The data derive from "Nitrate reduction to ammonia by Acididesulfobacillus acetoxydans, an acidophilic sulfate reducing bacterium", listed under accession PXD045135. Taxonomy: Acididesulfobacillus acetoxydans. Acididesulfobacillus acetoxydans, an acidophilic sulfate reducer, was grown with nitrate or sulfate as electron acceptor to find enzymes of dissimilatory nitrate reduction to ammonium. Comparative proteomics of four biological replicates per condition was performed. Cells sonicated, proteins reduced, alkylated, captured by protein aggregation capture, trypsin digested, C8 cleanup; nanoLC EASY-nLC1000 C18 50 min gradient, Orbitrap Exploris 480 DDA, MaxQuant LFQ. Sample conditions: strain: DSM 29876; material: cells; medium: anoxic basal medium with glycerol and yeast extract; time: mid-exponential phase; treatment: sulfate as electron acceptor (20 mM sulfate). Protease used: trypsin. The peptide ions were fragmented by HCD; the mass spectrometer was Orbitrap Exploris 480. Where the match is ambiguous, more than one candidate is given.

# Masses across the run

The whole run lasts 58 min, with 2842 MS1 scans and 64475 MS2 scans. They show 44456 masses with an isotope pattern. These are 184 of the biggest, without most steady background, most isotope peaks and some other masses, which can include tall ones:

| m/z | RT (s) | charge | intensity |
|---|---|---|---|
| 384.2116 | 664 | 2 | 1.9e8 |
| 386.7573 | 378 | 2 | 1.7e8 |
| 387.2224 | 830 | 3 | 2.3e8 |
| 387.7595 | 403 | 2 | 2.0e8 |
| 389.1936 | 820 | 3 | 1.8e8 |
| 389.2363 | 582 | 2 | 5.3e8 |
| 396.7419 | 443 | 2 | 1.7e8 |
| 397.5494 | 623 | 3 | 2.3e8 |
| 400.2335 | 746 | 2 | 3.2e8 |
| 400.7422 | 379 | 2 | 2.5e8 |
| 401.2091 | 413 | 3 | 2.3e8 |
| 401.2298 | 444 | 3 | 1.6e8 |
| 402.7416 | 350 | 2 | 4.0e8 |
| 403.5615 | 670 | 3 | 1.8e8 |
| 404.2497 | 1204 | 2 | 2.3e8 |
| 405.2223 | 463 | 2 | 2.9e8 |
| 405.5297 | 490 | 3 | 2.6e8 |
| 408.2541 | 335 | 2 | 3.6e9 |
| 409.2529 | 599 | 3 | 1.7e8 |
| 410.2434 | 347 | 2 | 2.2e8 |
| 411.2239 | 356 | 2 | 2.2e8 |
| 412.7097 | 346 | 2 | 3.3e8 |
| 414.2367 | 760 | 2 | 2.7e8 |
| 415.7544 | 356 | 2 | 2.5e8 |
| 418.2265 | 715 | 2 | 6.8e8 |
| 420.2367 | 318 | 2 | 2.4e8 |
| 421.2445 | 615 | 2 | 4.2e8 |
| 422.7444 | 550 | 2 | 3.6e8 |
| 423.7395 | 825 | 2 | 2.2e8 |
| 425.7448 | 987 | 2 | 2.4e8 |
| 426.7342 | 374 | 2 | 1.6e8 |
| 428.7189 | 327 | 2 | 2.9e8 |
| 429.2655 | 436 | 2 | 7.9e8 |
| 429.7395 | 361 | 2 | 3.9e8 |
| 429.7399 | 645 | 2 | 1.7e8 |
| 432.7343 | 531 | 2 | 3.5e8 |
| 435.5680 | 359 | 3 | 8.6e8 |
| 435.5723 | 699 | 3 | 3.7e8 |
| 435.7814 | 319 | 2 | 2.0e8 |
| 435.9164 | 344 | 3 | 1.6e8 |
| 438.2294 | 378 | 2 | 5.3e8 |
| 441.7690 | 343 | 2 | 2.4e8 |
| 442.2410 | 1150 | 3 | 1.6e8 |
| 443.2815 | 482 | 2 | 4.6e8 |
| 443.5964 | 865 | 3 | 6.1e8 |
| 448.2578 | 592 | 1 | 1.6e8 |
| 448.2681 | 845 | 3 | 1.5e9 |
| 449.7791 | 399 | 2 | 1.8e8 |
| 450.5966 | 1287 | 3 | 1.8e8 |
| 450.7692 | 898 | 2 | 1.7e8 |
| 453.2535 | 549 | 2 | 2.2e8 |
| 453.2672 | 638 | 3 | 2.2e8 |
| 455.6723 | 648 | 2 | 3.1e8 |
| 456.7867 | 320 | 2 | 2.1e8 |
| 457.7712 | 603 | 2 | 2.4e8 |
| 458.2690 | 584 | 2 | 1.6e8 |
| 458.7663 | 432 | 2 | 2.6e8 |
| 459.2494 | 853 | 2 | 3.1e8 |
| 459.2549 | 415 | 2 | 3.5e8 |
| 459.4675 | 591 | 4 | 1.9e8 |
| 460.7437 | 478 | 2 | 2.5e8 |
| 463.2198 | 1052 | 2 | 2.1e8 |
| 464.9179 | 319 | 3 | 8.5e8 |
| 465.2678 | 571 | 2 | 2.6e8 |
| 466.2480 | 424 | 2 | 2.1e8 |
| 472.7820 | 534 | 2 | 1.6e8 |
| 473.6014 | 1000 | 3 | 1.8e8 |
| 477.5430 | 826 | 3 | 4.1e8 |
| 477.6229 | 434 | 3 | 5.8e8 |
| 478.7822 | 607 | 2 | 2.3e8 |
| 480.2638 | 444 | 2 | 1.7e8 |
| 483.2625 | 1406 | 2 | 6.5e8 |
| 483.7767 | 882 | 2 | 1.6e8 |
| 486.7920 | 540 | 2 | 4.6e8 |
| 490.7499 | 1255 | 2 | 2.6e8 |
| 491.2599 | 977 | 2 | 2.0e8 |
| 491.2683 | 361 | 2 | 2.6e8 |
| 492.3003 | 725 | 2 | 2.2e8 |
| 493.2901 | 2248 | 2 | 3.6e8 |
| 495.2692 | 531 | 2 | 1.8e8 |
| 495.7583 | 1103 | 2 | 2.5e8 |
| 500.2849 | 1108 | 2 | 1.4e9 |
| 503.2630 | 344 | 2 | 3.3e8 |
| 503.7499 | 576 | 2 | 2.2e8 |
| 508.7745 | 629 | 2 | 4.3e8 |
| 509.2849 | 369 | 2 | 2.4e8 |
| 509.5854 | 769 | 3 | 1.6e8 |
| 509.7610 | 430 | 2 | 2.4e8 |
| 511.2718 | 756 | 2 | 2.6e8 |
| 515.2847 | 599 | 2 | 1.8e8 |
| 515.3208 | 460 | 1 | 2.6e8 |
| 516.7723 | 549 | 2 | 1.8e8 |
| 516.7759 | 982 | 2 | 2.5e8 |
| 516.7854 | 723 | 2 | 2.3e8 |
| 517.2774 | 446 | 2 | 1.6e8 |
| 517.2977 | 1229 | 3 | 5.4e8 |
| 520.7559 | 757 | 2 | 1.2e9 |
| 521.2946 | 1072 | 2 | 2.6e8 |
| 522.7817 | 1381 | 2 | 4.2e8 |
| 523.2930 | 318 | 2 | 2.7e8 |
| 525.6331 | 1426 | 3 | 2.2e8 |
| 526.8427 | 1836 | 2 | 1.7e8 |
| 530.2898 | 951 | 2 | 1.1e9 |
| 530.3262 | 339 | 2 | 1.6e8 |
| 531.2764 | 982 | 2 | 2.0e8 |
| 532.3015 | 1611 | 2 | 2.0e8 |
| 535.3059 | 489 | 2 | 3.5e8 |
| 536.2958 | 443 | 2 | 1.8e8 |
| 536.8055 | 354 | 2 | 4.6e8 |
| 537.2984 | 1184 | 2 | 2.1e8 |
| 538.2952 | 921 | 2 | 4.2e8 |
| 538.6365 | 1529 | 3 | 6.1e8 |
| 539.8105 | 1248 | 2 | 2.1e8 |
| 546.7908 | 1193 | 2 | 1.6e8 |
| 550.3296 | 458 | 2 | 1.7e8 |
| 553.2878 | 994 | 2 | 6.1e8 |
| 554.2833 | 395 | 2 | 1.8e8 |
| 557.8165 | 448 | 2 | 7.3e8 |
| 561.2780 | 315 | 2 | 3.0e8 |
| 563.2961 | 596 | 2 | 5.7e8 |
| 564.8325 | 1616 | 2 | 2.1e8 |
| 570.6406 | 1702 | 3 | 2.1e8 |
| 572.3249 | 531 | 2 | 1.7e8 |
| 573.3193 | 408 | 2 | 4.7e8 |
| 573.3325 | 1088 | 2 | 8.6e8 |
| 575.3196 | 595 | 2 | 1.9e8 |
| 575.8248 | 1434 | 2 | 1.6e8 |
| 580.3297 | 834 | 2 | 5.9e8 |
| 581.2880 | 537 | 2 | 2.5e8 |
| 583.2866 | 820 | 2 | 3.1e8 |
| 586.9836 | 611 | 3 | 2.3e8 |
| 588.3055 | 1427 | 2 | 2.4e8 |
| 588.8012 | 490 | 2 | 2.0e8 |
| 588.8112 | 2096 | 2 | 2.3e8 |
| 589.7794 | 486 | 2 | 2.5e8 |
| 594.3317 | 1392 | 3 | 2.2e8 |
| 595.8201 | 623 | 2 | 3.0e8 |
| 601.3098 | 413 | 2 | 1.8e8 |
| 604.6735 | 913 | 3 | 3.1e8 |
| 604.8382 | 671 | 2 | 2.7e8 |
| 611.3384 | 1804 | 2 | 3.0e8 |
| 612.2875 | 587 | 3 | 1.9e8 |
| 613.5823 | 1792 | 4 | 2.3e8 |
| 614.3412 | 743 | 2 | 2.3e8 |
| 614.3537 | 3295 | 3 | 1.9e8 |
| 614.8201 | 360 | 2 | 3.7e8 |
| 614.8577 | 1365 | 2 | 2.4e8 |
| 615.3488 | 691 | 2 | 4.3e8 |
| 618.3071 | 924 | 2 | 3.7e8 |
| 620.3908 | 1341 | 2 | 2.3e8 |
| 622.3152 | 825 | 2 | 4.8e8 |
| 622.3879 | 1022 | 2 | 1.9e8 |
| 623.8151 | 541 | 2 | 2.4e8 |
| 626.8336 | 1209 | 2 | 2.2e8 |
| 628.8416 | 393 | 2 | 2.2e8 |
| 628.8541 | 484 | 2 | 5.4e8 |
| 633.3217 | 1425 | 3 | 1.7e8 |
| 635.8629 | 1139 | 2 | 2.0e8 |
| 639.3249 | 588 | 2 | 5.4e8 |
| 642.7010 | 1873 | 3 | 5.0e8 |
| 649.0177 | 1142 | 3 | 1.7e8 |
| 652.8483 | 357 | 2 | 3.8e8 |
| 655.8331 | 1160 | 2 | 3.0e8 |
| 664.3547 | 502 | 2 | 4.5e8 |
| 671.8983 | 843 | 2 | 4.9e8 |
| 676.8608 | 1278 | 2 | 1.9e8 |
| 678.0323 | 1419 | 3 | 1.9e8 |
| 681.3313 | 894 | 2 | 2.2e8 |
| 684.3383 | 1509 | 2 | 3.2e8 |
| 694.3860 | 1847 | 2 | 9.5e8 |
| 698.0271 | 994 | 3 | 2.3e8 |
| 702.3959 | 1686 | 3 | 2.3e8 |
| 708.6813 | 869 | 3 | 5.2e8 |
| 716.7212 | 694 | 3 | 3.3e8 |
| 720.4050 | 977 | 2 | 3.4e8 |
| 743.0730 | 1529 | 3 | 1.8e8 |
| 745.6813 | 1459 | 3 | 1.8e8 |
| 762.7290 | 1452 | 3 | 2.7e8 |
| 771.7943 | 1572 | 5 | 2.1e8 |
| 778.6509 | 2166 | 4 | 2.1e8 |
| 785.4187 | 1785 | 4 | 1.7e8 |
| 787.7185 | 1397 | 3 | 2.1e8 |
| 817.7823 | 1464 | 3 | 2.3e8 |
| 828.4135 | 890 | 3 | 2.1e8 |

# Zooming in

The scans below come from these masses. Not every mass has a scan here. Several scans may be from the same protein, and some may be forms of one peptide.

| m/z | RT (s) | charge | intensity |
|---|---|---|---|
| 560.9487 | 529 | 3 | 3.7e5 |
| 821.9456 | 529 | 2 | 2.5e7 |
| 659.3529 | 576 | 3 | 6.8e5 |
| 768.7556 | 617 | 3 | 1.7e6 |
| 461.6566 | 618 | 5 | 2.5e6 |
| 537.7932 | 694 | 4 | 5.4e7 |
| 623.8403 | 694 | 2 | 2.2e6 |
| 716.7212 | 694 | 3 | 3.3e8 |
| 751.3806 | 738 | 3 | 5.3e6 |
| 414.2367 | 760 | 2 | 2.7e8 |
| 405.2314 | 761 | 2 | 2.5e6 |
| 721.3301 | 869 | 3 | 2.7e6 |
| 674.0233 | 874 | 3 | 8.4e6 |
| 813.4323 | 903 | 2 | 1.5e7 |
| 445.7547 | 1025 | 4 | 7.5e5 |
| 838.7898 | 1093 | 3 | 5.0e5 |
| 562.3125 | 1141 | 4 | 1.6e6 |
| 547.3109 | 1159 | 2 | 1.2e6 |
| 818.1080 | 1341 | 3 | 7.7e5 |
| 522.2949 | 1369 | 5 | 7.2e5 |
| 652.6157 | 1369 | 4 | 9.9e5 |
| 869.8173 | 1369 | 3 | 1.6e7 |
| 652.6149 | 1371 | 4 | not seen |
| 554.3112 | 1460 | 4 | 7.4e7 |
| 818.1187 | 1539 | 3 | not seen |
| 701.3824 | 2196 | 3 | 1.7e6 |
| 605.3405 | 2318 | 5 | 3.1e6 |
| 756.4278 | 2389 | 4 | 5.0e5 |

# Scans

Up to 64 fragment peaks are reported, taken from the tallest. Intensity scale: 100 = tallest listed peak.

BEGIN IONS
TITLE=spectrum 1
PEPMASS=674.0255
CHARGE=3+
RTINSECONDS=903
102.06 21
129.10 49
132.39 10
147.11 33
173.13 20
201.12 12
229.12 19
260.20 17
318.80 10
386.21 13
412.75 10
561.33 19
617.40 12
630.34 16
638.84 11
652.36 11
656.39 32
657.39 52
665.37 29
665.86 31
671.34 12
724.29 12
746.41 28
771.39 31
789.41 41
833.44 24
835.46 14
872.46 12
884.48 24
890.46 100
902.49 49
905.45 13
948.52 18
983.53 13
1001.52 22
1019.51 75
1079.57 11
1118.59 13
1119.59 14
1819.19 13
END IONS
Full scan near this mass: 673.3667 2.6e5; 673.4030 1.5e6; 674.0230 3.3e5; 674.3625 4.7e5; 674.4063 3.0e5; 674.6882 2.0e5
Proposed sequence: VTKEETTIVEGSGQTAEIK
Reliability: confident, 99%
Competing matches: n/a
Protein: Chaperonin GroEL (groEL, A0A8S0XW11)
Marked peaks:
890.46: y9
1019.51: y10
129.10: y1-H2O
902.49: b8
147.11: y1
771.39: b7-H2O
746.41: y7
884.48: b8-H2O
833.44: y8
102.06: imm(E)
173.13: a2
561.33: y5
229.12: internal VE
260.20: y2
201.12: b2
872.46: y9-H2O

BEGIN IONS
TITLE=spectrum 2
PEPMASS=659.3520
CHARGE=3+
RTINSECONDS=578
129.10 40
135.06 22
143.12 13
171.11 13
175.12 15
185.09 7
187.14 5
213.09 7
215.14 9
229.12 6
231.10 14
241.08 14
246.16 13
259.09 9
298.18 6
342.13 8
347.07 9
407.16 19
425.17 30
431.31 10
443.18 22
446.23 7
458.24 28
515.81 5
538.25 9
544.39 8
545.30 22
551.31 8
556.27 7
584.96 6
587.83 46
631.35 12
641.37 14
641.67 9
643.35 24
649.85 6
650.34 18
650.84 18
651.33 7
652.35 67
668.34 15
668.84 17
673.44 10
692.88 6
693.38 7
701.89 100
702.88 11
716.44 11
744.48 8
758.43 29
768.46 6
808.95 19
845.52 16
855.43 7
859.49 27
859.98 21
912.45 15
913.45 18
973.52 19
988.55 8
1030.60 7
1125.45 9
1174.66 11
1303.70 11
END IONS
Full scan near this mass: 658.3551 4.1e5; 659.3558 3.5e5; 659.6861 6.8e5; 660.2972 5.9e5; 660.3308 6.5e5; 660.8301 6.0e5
Proposed sequence: EETTIVEGSGQTAEIKKR
Reliability: confident, 99%
Competing matches: n/a
Protein: Chaperonin GroEL (groEL, A0A8S0XW11)
Marked peaks:
701.89: y13++
652.35: y12++
587.83: y11++
758.43: y14++
643.35: y12-H2O++
443.18: b4-H2O
808.95: y15++
845.52: y7
175.12: y1
241.08: b2-H2O
231.10: a2
1174.66: y11
1303.70: y12
431.31: y3
673.44: y5
215.14: internal TI
259.09: b2
744.48: y6
342.13: b3-H2O
544.39: y4
1030.60: y9
693.38: y13-NH3++
556.27: b5-H2O
692.88: y13-H2O++
229.12: internal VE
515.81: y9++
187.14: internal TI-CO

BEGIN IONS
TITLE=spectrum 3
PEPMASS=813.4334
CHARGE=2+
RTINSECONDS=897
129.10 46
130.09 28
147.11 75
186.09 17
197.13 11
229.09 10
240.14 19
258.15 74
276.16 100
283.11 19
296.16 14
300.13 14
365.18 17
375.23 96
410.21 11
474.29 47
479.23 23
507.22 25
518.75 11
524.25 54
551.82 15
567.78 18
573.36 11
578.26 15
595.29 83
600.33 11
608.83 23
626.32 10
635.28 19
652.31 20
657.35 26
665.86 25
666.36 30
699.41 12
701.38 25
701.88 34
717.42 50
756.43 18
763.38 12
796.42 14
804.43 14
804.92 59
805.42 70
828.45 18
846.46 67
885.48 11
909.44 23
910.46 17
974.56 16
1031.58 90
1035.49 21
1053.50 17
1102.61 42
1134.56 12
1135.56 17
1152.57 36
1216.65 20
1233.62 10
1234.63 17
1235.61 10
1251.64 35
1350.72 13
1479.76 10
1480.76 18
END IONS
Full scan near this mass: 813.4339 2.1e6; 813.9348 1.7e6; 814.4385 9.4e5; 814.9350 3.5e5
Proposed sequence: [-17.0265]-QIANNAGKEGSVVVEK
Reliability: confident, 99%
Competing matches: n/a
Protein: Chaperonin GroEL (groEL, A0A8S0XW11)
Marked peaks:
276.16: y2
375.23: y3
1031.58: y10
595.29: b6
147.11: y1
258.15: y2-H2O
805.42: precursor-NH3++ isotope
846.46: y8
804.92: precursor-NH3++
524.25: b5
717.42: y7
474.29: y4
129.10: y1-H2O
1102.61: y11
1152.57: b12
1251.64: b13
701.88: y14++ isotope
666.36: y13++ isotope
130.09: y1-NH3
507.22: b5-NH3
665.86: y13++
701.38: y14++
909.44: b9
608.83: y12++
1035.49: b11-H2O
1216.65: y12
652.31: b7
635.28: b7-NH3
567.78: b12-H2O++
828.45: y8-H2O
1480.76: b15 isotope
1053.50: b11
186.09: internal AN
974.56: y9
578.26: b6-NH3
551.82: y11++
296.16: b3
804.43: precursor-H2O++
300.13: internal ANN
1350.72: b14
1134.56: b12-H2O
763.38: b8-NH3
699.41: y7-H2O
410.21: b4
573.36: y5
197.13: a2
626.32: b13++
1479.76: b15
229.09: internal NN
1233.62: b13-H2O

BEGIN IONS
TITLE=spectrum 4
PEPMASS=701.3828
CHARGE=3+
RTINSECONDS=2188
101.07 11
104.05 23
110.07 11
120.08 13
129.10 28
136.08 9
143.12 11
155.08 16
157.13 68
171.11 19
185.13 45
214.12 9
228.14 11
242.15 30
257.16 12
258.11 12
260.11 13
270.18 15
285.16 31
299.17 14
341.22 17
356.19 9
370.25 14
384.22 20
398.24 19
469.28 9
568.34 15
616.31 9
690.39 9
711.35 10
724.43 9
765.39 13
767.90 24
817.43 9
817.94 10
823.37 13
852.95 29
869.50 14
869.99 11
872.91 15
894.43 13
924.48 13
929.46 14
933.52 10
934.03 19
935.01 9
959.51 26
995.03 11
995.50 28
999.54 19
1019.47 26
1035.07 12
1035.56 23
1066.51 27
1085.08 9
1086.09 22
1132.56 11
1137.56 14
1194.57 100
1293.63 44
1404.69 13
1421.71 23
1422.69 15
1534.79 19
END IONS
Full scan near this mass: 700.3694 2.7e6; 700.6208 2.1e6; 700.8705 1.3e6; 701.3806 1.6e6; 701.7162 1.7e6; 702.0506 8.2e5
Proposed sequence: LAGGVAVIQVGAATETEMKEK
Reliability: confident, 99%
Competing matches: n/a
Protein: Chaperonin GroEL (groEL, A0A8S0XW11)
Marked peaks:
1194.57: y11
157.13: a2
185.13: b2
1293.63: y12
285.16: internal QVG
242.15: b3
852.95: y16++
129.10: y1-H2O
1066.51: y9
959.51: y19++
767.90: y14++
104.05: imm(M)
1421.71: y13
398.24: b5
171.11: internal VA
1534.79: y14
341.22: internal VIQ
270.18: internal VAV
568.34: b7
1137.56: y10
299.17: b4
370.25: a5
1404.69: y13-NH3
894.43: y7
765.39: y6
228.14: internal QV
143.12: internal VA-CO
995.03: y20++
101.07: imm(Q)
711.35: y13++
817.94: y15++ isotope
214.12: internal GGV
469.28: b6
817.43: y15++

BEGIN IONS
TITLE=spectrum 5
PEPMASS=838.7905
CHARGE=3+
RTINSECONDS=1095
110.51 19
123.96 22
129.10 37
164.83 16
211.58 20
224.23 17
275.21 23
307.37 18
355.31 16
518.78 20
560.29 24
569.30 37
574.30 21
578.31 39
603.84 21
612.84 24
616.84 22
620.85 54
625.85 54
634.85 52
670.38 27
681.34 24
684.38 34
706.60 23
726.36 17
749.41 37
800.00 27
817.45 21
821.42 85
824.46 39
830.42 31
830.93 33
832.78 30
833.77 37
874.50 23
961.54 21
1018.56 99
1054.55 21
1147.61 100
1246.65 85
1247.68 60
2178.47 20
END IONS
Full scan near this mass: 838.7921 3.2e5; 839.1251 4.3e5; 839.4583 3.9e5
Proposed sequence: [-17.0265]-QVRVTKEETTIVEGSGQTAEIKK
Reliability: probable, 90%
Competing matches: n/a
Protein: Chaperonin GroEL (groEL, A0A8S0XW11)
Marked peaks:
1147.61: y11
1018.56: y10
1246.65: y12
625.85: b11-H2O++
634.85: b11++
578.31: b10++
824.46: b7
129.10: y1-H2O
569.30: b10-H2O++
684.38: b12++
832.78: precursor-H2O+++
874.50: y8
275.21: y2
574.30: y11++
1054.55: b9
961.54: y9
518.78: b9-H2O++

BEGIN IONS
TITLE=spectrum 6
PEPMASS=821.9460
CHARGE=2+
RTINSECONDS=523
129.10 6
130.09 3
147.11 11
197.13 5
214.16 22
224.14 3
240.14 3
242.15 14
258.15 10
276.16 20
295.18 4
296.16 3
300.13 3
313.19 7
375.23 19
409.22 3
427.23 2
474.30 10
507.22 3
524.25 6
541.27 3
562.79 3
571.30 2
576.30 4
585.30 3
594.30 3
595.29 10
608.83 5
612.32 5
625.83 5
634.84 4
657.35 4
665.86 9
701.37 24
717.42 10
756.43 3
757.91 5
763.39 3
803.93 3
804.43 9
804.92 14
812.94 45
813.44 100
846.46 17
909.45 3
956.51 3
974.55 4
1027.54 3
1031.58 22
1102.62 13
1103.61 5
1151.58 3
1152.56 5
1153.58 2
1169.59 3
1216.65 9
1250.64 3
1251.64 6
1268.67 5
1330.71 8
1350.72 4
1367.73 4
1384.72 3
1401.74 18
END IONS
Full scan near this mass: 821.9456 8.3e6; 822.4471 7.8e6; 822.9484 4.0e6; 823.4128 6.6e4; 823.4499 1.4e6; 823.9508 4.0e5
Compared with scan 3, this peptide measures about 17.03 Da heavier. Shared peaks include that scan's y8, y9, y10, y11, y12, y12++, y13++ and y14++. Moved by the same mass: that scan's b3 to 313.19, b4 to 427.23, b5 to 541.27, b6 to 612.32, b12 to 1169.59.
Proposed sequence: QIANNAGKEGSVVVEK
Reliability: confident, 99%
Competing matches: n/a
Protein: Chaperonin GroEL (groEL, A0A8S0XW11)
Marked peaks:
813.44: precursor-NH3++
812.94: precursor-H2O++
701.37: y14++
214.16: a2
1031.58: y10
276.16: y2
375.23: y3
1401.74: y14
846.46: y8
242.15: b2
1102.62: y11
147.11: y1
258.15: y2-H2O
717.42: y7
595.29: b6-NH3
474.30: y4
665.86: y13++
1216.65: y12
1330.71: y13
313.19: b3
524.25: b5-NH3
129.10: y1-H2O
1251.64: b13-NH3
1268.67: b13
625.83: b13-H2O++
1152.56: b12-NH3
608.83: y12++
757.91: y15++
612.32: b6
974.55: y9
576.30: b12-H2O++
1367.73: b14
1350.72: b14-NH3
634.84: b13++
295.18: b3-H2O
541.27: b5
1169.59: b12
909.45: b9-NH3
1384.72: y14-NH3
1151.58: b12-H2O
585.30: b12++
130.09: y1-NH3
594.30: b6-H2O
300.13: internal ANN
1250.64: b13-H2O
409.22: b4-H2O
224.14: b2-H2O
296.16: b3-NH3
427.23: b4

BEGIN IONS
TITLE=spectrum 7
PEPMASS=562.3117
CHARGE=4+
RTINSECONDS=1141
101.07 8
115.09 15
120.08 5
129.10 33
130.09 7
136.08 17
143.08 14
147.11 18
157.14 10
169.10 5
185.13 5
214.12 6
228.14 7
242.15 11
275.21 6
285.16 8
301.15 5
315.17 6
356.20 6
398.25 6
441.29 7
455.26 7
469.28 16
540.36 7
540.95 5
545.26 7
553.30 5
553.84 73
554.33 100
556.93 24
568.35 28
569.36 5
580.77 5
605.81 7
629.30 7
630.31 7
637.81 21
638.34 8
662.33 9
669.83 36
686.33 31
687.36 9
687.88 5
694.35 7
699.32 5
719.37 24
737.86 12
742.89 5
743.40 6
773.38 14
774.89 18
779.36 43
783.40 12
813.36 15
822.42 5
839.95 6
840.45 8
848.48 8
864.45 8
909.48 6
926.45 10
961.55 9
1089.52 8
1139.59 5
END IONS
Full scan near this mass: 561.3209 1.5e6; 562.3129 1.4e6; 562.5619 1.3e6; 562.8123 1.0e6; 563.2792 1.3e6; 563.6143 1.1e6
Relative to scan 4, the neutral mass is about 144.09 Da heavier. Shared peaks include that scan's b2, b3, b5, b6 and b7. Moved by the same mass, divided by the ion's charge: that scan's y6 to 909.48 (y7 here), y13++ to 783.40 (y14++ here), y14++ to 839.95 (y15++ here).
Proposed sequence: LAGGVAVIQVGAATETEM[+15.9949]KEKK
Reliability: confident, 99%
Competing matches: n/a
Protein: Chaperonin GroEL (groEL, A0A8S0XW11)
Marked peaks:
669.83: y12++
129.10: y1-H2O
568.35: b7
719.37: y13++
774.89: y14-NH3++
147.11: y1
469.28: b6
783.40: y14++
242.15: b3
157.14: a2
285.16: internal QVG
840.45: y15++ isotope
101.07: imm(Q)
605.81: y10++
441.29: a6
540.36: a7
130.09: y1-NH3
228.14: internal GVA
356.20: internal QVGA
909.48: y7
275.21: y2
398.25: b5
839.95: y15++
185.13: b2
Apparently also in the isolation window: AAASINAYLNGENRSH (3+, m/z 563.28): b2 143.08, b3 214.12, b4 301.15, y6 699.32, y7 813.36, y8 926.45

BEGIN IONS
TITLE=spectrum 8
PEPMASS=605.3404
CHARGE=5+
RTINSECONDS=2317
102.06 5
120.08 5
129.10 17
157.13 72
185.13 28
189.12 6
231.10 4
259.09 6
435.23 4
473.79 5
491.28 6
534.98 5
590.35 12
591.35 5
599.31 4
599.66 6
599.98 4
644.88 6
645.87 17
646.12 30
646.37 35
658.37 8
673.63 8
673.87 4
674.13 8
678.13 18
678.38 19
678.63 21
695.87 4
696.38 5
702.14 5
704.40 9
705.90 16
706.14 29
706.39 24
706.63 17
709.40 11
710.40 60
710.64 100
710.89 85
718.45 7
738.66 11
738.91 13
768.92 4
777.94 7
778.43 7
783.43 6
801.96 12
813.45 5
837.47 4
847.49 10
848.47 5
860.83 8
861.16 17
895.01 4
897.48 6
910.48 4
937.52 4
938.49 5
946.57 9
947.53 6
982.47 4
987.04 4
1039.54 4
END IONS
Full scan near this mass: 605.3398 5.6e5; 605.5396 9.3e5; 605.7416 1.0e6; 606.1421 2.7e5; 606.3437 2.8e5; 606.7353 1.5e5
Proposed sequence: ALEEPLRQIANNAGKEGSVVVEKVLSSGK
Reliability: probable, 90%
Competing matches: n/a
Protein: Chaperonin GroEL (groEL, A0A8S0XW11)
Marked peaks:
710.89: b13++
157.13: a2
185.13: b2
861.16: y25+++ isotope
129.10: y1-H2O
801.96: y16++
590.35: y6
709.40: y14++
847.49: y8
946.57: y9
658.37: y20+++
860.83: y25+++
718.45: y7
644.88: y13++
491.28: y5
534.98: y16+++
102.06: imm(E)
473.79: y9++
837.47: y17++
987.04: y20++
937.52: b8

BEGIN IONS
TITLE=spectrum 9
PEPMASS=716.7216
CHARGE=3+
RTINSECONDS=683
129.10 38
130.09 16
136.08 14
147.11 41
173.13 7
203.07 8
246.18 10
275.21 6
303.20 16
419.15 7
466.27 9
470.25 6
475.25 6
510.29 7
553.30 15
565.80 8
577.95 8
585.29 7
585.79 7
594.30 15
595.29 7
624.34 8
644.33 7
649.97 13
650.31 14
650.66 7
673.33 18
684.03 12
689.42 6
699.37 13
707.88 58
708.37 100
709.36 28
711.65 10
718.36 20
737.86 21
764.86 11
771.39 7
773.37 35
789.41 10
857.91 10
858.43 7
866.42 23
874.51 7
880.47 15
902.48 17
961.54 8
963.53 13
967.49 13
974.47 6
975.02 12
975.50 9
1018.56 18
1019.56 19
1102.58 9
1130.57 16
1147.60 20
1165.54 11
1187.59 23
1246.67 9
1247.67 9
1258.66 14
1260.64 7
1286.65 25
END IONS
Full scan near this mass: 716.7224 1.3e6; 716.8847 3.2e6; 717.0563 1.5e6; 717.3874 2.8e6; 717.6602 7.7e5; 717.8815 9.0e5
Relative to scan 1, the neutral mass is about 128.09 Da heavier. Shared peaks include scan 1's b8 and y1. Shifted by that mass: that scan's y5 to 689.42 (y6 here), y7 to 874.51 (y8 here), y8 to 961.54 (y9 here), y9 to 1018.56 (y10 here), y10 to 1147.60 (y11 here).
Proposed sequence: VTKEETTIVEGSGQTAEIKK
Reliability: probable, 90%
Competing matches: n/a
Protein: Chaperonin GroEL (groEL, A0A8S0XW11)
Marked peaks:
147.11: y1
129.10: y1-H2O
1187.59: b11
1147.60: y11
1019.56: y10 isotope
1018.56: y10
902.48: b8
130.09: y1-NH3
594.30: b11++
789.41: b7
1247.67: y12 isotope
1246.67: y12
565.80: b10++
961.54: y9
874.51: y8
585.79: b11-NH3++
173.13: a2
771.39: b7-H2O
275.21: y2
689.42: y6
Apparently also in the isolation window: QANRPLAESYGVK (2+, m/z 716.88): y2 246.18, y3 303.20, y4 466.27, b4 470.25, y5 553.30, b8 880.47, b9 967.49, b12 1286.65

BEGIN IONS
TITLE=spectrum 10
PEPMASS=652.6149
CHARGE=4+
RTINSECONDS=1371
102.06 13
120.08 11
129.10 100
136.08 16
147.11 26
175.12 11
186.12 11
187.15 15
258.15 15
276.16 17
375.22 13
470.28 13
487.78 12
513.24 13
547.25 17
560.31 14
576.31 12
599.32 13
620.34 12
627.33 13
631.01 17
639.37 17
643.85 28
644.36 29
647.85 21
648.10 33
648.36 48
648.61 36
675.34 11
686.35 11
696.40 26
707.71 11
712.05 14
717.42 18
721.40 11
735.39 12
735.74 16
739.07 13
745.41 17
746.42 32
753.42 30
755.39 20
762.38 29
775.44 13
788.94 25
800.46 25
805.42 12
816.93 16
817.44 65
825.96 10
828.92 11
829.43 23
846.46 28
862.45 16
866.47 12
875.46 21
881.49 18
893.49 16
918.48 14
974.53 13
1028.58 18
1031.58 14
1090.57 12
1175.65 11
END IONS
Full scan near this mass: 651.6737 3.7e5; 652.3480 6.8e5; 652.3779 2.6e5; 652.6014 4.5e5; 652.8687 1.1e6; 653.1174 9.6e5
Compared with scan 6, this peptide measures about 964.55 Da heavier. Shared peaks include scan 6's y1, y2, y3, y7, y8 and y10.
Proposed sequence: RALEEPLRQIANNAGKEGSVVVEK
Reliability: confident, 99%
Competing matches: n/a
Protein: Chaperonin GroEL (groEL, A0A8S0XW11)
Marked peaks:
129.10: y1-H2O
817.44: b15++
648.36: precursor-NH3++++
648.61: precursor-NH3++++ isotope
753.42: b13++
846.46: y8
147.11: y1
696.40: b12++
788.94: b14++
829.43: y8-NH3
881.49: b16++
717.42: y7
276.16: y2
639.37: b11++
631.01: b17+++
258.15: y2-H2O
1031.58: y10
712.05: b20+++
599.32: b5
470.28: b4
375.22: y3
102.06: imm(E)
974.53: b18++
487.78: y9++
Apparently also in the isolation window: TGSIKPHTKFSGEVYVLSKEEGGR (4+, m/z 652.35): y1 175.12, y5 547.25, y6 675.34, b7 721.40, y7 762.38

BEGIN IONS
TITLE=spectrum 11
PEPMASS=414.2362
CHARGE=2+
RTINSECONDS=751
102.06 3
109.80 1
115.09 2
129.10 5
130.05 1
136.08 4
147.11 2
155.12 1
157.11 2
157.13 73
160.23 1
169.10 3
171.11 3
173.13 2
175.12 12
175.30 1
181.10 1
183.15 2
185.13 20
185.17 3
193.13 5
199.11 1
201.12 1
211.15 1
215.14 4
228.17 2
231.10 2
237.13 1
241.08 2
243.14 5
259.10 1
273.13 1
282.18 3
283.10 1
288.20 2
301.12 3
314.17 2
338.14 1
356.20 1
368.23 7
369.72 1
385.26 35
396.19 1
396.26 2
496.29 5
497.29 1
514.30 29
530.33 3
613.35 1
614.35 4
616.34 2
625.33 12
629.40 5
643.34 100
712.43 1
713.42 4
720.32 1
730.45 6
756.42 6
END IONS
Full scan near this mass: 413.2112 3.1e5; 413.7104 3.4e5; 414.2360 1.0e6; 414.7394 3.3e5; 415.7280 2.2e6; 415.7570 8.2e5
Proposed sequence: ALEEPLR
Reliability: confident, 99%
Competing matches: n/a
Protein: Chaperonin GroEL (groEL, A0A8S0XW11)
Marked peaks:
643.34: y5
157.13: a2
385.26: y3
514.30: y4
185.13: b2
175.12: y1
625.33: y5-H2O
368.23: y3-NH3
756.42: y6
496.29: y4-H2O
243.14: internal LE
215.14: internal LE-CO
102.06: imm(E)
241.08: internal EE-H2O
314.17: b3
231.10: internal EE-CO
183.15: internal PL-CO
288.20: y2
157.11: y1-H2O
259.10: internal EE
211.15: internal PL

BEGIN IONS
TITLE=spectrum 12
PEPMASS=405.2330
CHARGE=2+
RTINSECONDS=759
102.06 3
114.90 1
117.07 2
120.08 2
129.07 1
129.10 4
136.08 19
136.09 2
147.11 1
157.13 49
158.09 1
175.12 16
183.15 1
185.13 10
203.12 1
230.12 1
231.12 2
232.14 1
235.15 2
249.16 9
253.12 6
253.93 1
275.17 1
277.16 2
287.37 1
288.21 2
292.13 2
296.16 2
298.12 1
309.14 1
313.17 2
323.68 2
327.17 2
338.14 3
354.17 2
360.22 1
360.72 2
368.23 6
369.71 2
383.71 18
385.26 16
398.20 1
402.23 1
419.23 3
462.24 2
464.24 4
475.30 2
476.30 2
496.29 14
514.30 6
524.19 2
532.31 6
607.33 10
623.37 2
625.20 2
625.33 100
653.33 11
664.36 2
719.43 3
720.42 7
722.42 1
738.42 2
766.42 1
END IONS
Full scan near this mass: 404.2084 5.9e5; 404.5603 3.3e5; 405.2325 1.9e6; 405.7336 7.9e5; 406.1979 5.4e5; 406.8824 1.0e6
Relative to scan 11, the neutral mass is about 18.01 Da lighter. Shared peaks include scan 11's b2, y1, y2, y3 and y4. Shifted by that mass: that scan's b3 to 296.16, y5 to 625.33, y6 to 738.42.
Proposed sequence: ALE[-18.0106]EPLR
Reliability: probable, 85%
Competing matches: ALEE[-18.0106]PLR (unlikely, 5%)
Protein: Chaperonin GroEL (groEL, A0A8S0XW11)
Marked peaks (top candidate):
625.33: y5
157.13: a2
385.26: y3
175.12: y1
496.29: y4-H2O
185.13: b2
607.33: y5-H2O
368.23: y3-NH3
514.30: y4
102.06: imm(E)
338.14: internal E[-18.0106]EP
738.42: y6
313.17: y5++
369.71: y6++
354.17: internal LE[-18.0106]E
288.21: y2
296.16: b3
158.09: y1-NH3

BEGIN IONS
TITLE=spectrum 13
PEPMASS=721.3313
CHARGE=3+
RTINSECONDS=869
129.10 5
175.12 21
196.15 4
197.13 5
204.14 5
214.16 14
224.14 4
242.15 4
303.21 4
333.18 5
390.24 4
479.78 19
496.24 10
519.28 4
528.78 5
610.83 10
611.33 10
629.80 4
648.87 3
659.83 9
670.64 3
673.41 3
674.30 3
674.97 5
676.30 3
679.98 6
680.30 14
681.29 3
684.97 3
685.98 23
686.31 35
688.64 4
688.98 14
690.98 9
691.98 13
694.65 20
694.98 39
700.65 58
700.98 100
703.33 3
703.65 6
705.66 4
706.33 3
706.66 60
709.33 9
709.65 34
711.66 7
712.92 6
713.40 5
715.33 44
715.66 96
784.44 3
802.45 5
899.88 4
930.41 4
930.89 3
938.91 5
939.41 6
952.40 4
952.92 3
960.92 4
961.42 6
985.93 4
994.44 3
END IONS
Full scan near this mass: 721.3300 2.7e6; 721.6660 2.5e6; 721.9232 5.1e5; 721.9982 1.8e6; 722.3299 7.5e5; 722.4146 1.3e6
Proposed sequence: QIEETTSDFDREKLQER, carrying a calcium ion in place of two protons (+37.947 Da) at an undetermined site
Reliability: possible, 40%
Competing matches: n/a
Protein: Chaperonin GroEL (groEL, A0A8S0XW11), if the peptide is right
Marked peaks:
715.66: precursor-NH3+++
715.33: precursor-H2O+++
175.12: y1
479.78: y7++
214.16: a2
611.33: y9++ isotope
610.83: y9++
659.83: y10-NH3++
961.42: y15++ isotope
528.78: y8-NH3++
802.45: y6
224.14: b2-H2O
952.40: y15-NH3++
985.93: b16-NH3++
242.15: b2
960.92: y15++
673.41: y5
994.44: b16++
784.44: y6-H2O

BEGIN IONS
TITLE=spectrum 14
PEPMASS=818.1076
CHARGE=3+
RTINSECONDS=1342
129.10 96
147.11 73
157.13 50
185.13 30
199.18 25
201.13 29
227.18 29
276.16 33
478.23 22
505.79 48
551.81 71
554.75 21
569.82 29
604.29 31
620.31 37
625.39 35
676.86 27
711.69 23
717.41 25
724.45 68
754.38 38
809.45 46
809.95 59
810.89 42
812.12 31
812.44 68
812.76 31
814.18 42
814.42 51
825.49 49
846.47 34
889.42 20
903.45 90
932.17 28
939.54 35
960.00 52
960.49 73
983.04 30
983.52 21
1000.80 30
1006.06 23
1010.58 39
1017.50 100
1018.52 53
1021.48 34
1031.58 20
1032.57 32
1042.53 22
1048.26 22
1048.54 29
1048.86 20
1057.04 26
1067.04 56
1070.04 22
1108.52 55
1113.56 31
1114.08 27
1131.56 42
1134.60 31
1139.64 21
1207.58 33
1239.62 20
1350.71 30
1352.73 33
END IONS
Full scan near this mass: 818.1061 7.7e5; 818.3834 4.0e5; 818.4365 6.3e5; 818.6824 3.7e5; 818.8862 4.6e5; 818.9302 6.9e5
Proposed sequence: ALEEPLRQIANN[+0.9840]AGKEGSVVVEK
Reliability: possible, 50%
Competing matches: ALEEPLRQIAN[+0.9840]NAGKEGSVVVEK (unlikely, 20%); ALEEPLRQ[+0.9840]IANNAGKEGSVVVEK (unlikely, 5%)
Protein: Chaperonin GroEL (groEL, A0A8S0XW11), if the peptide is right
Marked peaks (top candidate):
129.10: y1-H2O
147.11: y1
551.81: y11++
812.44: precursor-NH3+++
157.13: a2
809.45: b7
846.47: y8
276.16: y2
1032.57: b9-H2O
812.12: precursor-H2O+++
1134.60: y21++
185.13: b2
1350.71: b12
717.41: y7
1031.58: y10

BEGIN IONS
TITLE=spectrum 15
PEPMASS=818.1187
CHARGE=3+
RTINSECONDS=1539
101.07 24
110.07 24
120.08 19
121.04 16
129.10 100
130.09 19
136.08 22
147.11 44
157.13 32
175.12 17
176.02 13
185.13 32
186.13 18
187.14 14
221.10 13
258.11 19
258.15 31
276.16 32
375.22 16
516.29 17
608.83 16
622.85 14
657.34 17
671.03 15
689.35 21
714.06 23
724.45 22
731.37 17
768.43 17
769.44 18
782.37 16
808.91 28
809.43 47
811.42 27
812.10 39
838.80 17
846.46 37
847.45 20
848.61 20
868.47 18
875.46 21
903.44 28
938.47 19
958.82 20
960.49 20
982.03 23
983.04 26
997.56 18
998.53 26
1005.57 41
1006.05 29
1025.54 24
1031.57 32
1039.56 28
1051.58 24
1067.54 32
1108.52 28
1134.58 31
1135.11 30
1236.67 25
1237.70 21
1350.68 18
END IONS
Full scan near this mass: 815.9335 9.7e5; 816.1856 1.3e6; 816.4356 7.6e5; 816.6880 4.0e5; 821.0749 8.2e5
Compared with scan 10, the neutral mass is about 155.10 Da lighter. Recurring here: scan 10's y1, y2, y3, y8 and y10.
Proposed sequence: ALEEPLRQ[+0.9840]IANNAGKEGSVVVEK
Reliability: possible, 55%
Competing matches: ALEEPLRQIAN[+0.9840]NAGKEGSVVVEK (unlikely, 25%)
Protein: Chaperonin GroEL (groEL, A0A8S0XW11), if the peptide is right
Marked peaks (top candidate):
129.10: y1-H2O
147.11: y1
1005.57: y19++
812.10: precursor-H2O+++
846.46: y8
157.13: a2
185.13: b2
276.16: y2
1031.57: y10
1134.58: y21++
258.15: y2-H2O
1039.56: b20++
1236.67: b11
1051.58: b9
130.09: y1-NH3
1350.68: b12
657.34: y13-NH3++
731.37: b14-NH3++
516.29: y10++
608.83: y12++
375.22: y3

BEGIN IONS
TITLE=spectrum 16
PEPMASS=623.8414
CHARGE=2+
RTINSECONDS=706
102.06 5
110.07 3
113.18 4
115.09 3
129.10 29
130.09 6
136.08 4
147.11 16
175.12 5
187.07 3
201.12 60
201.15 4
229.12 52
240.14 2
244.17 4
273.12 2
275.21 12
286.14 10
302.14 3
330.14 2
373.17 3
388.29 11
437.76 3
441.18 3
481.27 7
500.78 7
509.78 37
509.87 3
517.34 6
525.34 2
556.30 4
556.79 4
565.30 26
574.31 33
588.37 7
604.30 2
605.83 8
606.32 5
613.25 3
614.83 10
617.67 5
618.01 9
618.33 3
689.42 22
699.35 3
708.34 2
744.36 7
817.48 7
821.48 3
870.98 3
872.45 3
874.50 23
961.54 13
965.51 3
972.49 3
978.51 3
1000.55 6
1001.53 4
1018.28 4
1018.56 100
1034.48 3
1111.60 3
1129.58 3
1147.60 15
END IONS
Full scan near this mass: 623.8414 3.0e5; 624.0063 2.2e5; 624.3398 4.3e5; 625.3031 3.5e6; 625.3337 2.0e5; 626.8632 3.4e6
Against scan 9, this peptide measures about 901.47 Da lighter. The two peak together, so the shorter may have broken off the longer in the ion source. Recurring here: scan 9's y1, y2, y6, y8, y9, y10 and y11.
Proposed sequence: VEGSGQTAEIKK
Reliability: confident, 99%
Competing matches: n/a
Protein: Chaperonin GroEL (groEL, A0A8S0XW11)
Marked peaks:
1018.56: y10
201.12: a2
229.12: b2
509.78: y10++
574.31: y11++
129.10: y1-H2O
565.30: y11-H2O++
874.50: y8
689.42: y6
147.11: y1
1147.60: y11
961.54: y9
275.21: y2
388.29: y3
286.14: b3
614.83: precursor-H2O++
500.78: y10-H2O++
588.37: y5
481.27: y9++
817.48: y7
130.09: y1-NH3
517.34: y4
1000.55: y10-H2O
102.06: imm(E)
1001.53: y10-NH3
437.76: y8++
302.14: internal TAE
373.17: b4
187.07: internal EG
273.12: internal SGQ
330.14: internal GSGQ

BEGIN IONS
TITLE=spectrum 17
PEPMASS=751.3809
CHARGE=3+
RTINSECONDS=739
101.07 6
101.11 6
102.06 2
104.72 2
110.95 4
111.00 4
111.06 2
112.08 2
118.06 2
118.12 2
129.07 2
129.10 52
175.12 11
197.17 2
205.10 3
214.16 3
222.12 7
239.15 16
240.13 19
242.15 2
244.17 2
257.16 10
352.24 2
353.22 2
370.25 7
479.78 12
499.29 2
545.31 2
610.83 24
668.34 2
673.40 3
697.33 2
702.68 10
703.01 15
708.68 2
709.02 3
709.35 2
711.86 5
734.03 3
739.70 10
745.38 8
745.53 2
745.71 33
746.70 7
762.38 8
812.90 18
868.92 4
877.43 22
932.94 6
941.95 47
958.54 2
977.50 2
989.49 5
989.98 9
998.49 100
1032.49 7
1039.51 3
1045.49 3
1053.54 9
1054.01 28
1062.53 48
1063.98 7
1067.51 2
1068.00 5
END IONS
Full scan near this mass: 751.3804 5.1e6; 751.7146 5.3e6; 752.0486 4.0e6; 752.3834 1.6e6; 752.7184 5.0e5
Proposed sequence: KQIEETTSDFDREKLQER
Reliability: confident, 99%
Competing matches: n/a
Protein: Chaperonin GroEL (groEL, A0A8S0XW11)
Marked peaks:
998.49: y16++
1062.53: y17++
941.95: y15++
745.71: precursor-NH3+++
1054.01: y17-NH3++
610.83: y9++
877.43: y14++
240.13: b2-NH3
812.90: y13++
239.15: b2-H2O
479.78: y7++
175.12: y1
257.16: b2
989.98: y16-NH3++
762.38: y12++
745.38: precursor-H2O+++
370.25: b3
1032.49: b9
101.07: imm(Q)
932.94: y15-H2O++
101.11: a1
711.86: y11++
989.49: y16-H2O++
1039.51: b17++
214.16: internal QI-CO
709.02: y17+++ isotope
673.40: y5
499.29: b4
958.54: y7
668.34: y10++
352.24: b3-H2O
102.06: imm(E)
242.15: internal QI
353.22: b3-NH3
708.68: y17+++
545.31: y4

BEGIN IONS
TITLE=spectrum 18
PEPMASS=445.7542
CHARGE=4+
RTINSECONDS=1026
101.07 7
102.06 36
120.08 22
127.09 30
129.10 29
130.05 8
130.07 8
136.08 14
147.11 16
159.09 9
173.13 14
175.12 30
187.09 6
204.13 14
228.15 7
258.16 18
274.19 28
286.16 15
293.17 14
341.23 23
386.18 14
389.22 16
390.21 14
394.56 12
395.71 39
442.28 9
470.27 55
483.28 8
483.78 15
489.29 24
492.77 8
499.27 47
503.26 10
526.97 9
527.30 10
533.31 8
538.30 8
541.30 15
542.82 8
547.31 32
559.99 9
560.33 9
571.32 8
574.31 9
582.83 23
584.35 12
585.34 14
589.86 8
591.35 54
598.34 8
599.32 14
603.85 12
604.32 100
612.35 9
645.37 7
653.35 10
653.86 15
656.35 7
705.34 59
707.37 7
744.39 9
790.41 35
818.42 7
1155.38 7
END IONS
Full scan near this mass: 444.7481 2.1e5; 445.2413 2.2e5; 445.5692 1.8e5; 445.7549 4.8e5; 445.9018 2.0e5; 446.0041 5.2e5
Relative to scan 10, this peptide measures about 827.44 Da lighter. Recurring here: scan 10's b4, b5 and y1. Moved by the same mass: that scan's y10 to 204.13 (y2 here).
Proposed sequence: RALEEPLRQIANNAGK
Reliability: confident, 99%
Competing matches: n/a
Protein: Chaperonin GroEL (groEL, A0A8S0XW11)
Marked peaks:
470.27: b4
591.35: y11++
102.06: imm(E)
547.31: b9++
129.10: y1-H2O
582.83: y11-NH3++
341.23: b3
147.11: y1
389.22: y4
204.13: y2
599.32: b5
603.85: b10++
394.56: y11+++
503.26: y5
442.28: a4
574.31: y6
538.30: b9-H2O++
571.32: a5
483.28: b8++
542.82: y10++
228.15: b2
101.07: imm(Q)

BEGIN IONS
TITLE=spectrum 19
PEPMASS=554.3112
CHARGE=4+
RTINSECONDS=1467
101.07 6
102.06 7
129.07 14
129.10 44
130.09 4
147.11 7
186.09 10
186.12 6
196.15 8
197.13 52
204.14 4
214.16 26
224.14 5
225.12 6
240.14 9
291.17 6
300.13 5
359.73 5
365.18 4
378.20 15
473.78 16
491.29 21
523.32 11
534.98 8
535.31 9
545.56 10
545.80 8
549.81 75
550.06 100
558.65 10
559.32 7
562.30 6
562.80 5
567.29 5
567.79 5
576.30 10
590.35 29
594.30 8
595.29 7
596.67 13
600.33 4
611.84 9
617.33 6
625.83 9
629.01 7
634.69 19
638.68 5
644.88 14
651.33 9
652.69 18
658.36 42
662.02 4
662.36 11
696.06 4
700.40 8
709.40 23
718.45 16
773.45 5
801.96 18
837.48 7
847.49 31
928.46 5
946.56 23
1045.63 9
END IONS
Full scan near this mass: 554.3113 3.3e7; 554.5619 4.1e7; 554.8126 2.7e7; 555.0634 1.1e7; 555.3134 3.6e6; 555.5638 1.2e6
Compared with scan 6, this peptide measures about 571.34 Da heavier. The peaks in common include that scan's y1. Moved by the same mass: that scan's y2 to 847.49 (y8 here), y3 to 946.56 (y9 here), y4 to 1045.63 (y10 here).
Proposed sequence: QIANNAGKEGSVVVEKVLSSGK
Reliability: confident, 99%
Competing matches: n/a
Protein: Chaperonin GroEL (groEL, A0A8S0XW11)
Marked peaks:
550.06: precursor-NH3++++
549.81: precursor-H2O++++
129.10: y1-H2O
658.36: y20+++
847.49: y8
590.35: y6
214.16: a2
946.56: y9
709.40: y14++
491.29: y5
634.69: y19+++
801.96: y16++
718.45: y7
473.78: y9++
378.20: y4
129.07: internal AG
644.88: y13++
596.67: y18+++
523.32: y10++
186.09: internal AN
576.30: b12-H2O++
558.65: y17+++
625.83: b13-H2O++
1045.63: y10
651.33: b7-H2O
535.31: y16+++ isotope
594.30: b6-H2O
700.40: y14-H2O++
534.98: y16+++
102.06: imm(E)
147.11: y1
837.48: y17++
291.17: y3
101.07: a1
225.12: b2-NH3
186.12: y2-H2O
359.73: y7++
224.14: b2-H2O
300.13: internal ANN
773.45: y15++
696.06: y21+++
204.14: y2
130.09: y1-NH3

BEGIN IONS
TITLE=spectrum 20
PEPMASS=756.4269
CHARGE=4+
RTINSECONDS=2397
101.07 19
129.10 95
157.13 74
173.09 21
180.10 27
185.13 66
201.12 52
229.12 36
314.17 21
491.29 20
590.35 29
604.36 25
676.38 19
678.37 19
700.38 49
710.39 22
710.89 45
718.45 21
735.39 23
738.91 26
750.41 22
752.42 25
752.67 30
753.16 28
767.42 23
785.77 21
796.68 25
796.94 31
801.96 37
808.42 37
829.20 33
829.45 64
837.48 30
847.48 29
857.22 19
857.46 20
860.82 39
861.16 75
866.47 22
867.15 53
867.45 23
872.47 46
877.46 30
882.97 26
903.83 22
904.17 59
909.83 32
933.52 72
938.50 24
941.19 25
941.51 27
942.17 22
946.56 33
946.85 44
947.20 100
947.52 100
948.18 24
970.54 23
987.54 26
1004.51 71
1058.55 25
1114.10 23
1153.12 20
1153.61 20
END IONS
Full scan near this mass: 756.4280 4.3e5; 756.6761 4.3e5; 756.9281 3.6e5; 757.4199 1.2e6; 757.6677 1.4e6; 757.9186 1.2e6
The same neutral mass as scan 8, at another charge. Recurring here: that scan's y5, y6, y7, y8, y9, y16++, y17++ and y25+++.
Proposed sequence: ALEEPLRQIANNAGKEGSVVVEKVLSSGK
Reliability: probable, 90%
Competing matches: n/a
Protein: Chaperonin GroEL (groEL, A0A8S0XW11)
Marked peaks:
129.10: y1-H2O
861.16: y25+++ isotope
157.13: a2
185.13: b2
904.17: y26+++ isotope
700.38: y14-H2O++
710.89: b13++
946.85: y27+++
860.82: y25+++
801.96: y16++
946.56: y9
837.48: y17++
847.48: y8
590.35: y6
903.83: y26+++
710.39: y27++++
718.45: y7
314.17: b3
491.29: y5
1153.12: b22++
101.07: imm(Q)

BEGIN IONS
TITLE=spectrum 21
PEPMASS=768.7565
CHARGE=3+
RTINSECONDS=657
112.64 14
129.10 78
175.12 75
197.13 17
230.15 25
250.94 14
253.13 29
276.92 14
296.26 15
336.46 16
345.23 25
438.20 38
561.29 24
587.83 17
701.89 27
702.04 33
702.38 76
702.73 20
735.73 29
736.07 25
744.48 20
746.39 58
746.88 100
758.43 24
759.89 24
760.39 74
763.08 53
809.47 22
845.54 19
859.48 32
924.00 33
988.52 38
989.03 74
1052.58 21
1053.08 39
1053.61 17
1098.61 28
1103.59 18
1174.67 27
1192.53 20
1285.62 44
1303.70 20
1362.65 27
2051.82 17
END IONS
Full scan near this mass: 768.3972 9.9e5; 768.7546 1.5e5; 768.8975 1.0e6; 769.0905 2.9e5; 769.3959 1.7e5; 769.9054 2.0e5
Compared with scan 9, the neutral mass is about 156.10 Da heavier. Shifted by that mass: scan 9's y6 to 845.54 (y7 here), y10 to 1174.67 (y11 here), y11 to 1303.70 (y12 here).
Proposed sequence: VTKEETTIVEGSGQTAEIKKR
Reliability: confident, 99%
Competing matches: n/a
Protein: Chaperonin GroEL (groEL, A0A8S0XW11)
Marked peaks:
175.12: y1
989.03: y18++ isotope
763.08: precursor-NH3+++
1053.08: y19++ isotope
988.52: y18++
924.00: y17++
859.48: y16++
1174.67: y11
701.89: y13++
758.43: y14++
1052.58: y19++
1303.70: y12
744.48: y6
845.54: y7
587.83: y11++

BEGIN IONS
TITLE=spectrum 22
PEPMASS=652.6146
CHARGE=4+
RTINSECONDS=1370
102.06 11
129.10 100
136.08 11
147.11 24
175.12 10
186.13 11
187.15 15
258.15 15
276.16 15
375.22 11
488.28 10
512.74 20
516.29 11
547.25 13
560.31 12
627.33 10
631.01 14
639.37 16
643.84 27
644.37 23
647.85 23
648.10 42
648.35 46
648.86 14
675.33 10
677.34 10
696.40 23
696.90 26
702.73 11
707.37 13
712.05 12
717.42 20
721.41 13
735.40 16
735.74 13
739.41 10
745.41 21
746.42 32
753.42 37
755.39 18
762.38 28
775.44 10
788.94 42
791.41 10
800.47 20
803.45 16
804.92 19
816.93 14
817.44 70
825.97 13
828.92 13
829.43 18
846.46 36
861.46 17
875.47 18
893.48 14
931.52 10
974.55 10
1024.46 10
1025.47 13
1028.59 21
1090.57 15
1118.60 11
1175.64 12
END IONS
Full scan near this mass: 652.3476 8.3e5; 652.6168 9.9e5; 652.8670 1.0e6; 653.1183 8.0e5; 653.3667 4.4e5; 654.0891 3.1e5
The same precursor as scan 10 and at about the same time. Shared peaks include scan 10's b15++, b17+++, b20+++, y1, y2, y3, y7 and y8.
Proposed sequence: RALEEPLRQIANNAGKEGSVVVEK
Reliability: probable, 90%
Competing matches: n/a
Protein: Chaperonin GroEL (groEL, A0A8S0XW11)
Marked peaks:
129.10: y1-H2O
817.44: b15++
648.35: precursor-NH3++++
648.10: precursor-H2O++++
788.94: b14++
753.42: b13++
846.46: y8
696.90: b12++ isotope
147.11: y1
696.40: b12++
717.42: y7
829.43: y8-NH3
639.37: b11++
258.15: y2-H2O
276.16: y2
631.01: b17+++
712.05: b20+++
102.06: imm(E)
375.22: y3
516.29: y10++
974.55: y9

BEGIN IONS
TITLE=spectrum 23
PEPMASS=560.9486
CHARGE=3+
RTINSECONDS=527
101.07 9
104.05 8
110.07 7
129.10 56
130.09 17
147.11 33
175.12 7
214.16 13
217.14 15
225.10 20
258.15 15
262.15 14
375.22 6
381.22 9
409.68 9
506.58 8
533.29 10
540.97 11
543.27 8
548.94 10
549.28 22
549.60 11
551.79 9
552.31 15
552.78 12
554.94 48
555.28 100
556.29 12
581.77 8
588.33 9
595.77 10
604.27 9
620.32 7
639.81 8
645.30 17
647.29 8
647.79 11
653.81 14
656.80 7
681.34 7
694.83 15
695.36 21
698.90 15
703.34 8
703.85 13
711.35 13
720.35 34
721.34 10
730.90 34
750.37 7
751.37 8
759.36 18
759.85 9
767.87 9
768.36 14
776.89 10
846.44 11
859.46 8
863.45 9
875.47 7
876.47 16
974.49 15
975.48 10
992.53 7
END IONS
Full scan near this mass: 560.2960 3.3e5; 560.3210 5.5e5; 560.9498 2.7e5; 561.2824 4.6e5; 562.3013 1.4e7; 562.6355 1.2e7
Proposed sequence: QIANNAGKEGSVVVEK and a calcium ion in place of two protons (+37.947 Da), position not fixed by the fragments
Reliability: possible, 40%
Competing matches: n/a
Protein: Chaperonin GroEL (groEL, A0A8S0XW11), if the peptide is right
Marked peaks:
555.28: precursor-NH3+++
129.10: y1-H2O
554.94: precursor-H2O+++
720.35: y14++
147.11: y1
759.36: b15-NH3++
645.30: b13-NH3++
130.09: y1-NH3
694.83: b14-NH3++
258.15: y2-H2O
768.36: y15-NH3++
653.81: b13++
711.35: y14-H2O++
214.16: a2
776.89: y15++
595.77: b12-NH3++
101.07: a1
767.87: b15++
604.27: b12++
703.34: b14++
375.22: y3

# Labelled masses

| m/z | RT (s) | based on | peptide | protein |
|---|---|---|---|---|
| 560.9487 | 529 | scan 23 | QIANNAGKEGSVVVEK, carrying a calcium ion in place of two protons (+37.947 Da) at an undetermined site (only a guess) | groEL, if the peptide is right |
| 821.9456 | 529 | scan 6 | QIANNAGKEGSVVVEK | groEL |
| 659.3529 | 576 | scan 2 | EETTIVEGSGQTAEIKKR | groEL |
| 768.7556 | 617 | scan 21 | VTKEETTIVEGSGQTAEIKKR | groEL |
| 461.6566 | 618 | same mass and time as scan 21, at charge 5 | VTKEETTIVEGSGQTAEIKKR | groEL |
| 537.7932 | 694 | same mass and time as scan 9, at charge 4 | VTKEETTIVEGSGQTAEIKK | groEL |
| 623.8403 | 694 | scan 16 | VEGSGQTAEIKK | groEL |
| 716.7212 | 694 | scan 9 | VTKEETTIVEGSGQTAEIKK | groEL |
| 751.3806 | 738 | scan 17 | KQIEETTSDFDREKLQER | groEL |
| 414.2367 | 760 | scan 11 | ALEEPLR | groEL |
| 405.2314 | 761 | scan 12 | ALE[-18.0106]EPLR (site uncertain) | groEL |
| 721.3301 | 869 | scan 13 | QIEETTSDFDREKLQER plus a calcium ion in place of two protons (+37.947 Da), site not determined (only a guess) | groEL, if the peptide is right |
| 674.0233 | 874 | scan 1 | VTKEETTIVEGSGQTAEIK | groEL |
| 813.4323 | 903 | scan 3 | [-17.0265]-QIANNAGKEGSVVVEK | groEL |
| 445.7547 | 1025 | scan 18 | RALEEPLRQIANNAGK | groEL |
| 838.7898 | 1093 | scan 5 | [-17.0265]-QVRVTKEETTIVEGSGQTAEIKK | groEL |
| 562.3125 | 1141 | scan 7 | LAGGVAVIQVGAATETEM[+15.9949]KEKK | groEL |
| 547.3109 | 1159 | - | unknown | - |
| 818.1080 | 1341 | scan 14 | ALEEPLRQIANN[+0.9840]AGKEGSVVVEK (only a guess) | groEL, if the peptide is right |
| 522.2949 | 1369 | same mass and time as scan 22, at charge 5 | RALEEPLRQIANNAGKEGSVVVEK | groEL |
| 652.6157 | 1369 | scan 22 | RALEEPLRQIANNAGKEGSVVVEK | groEL |
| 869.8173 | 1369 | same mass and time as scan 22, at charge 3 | RALEEPLRQIANNAGKEGSVVVEK | groEL |
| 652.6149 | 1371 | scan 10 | RALEEPLRQIANNAGKEGSVVVEK | groEL |
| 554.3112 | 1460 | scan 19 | QIANNAGKEGSVVVEKVLSSGK | groEL |
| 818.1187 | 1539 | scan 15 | ALEEPLRQ[+0.9840]IANNAGKEGSVVVEK (uncertain) | groEL, if the peptide is right |
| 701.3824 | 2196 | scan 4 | LAGGVAVIQVGAATETEMKEK | groEL |
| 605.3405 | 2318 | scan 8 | ALEEPLRQIANNAGKEGSVVVEKVLSSGK | groEL |
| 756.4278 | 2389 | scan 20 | ALEEPLRQIANNAGKEGSVVVEKVLSSGK | groEL |

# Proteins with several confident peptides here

- Scans 1, 2, 3, 4, 5, 6, 7, 8, 9, 10, 11, 12, 16, 17, 18, 19, 20, 21 and 22: 15 peptides of Chaperonin GroEL (groEL, A0A8S0XW11). These scans cover residues 320-343, 349-366, 370-391 and 442-471 of its 546 residues. Scans 13, 14, 15 and 23 may belong here too.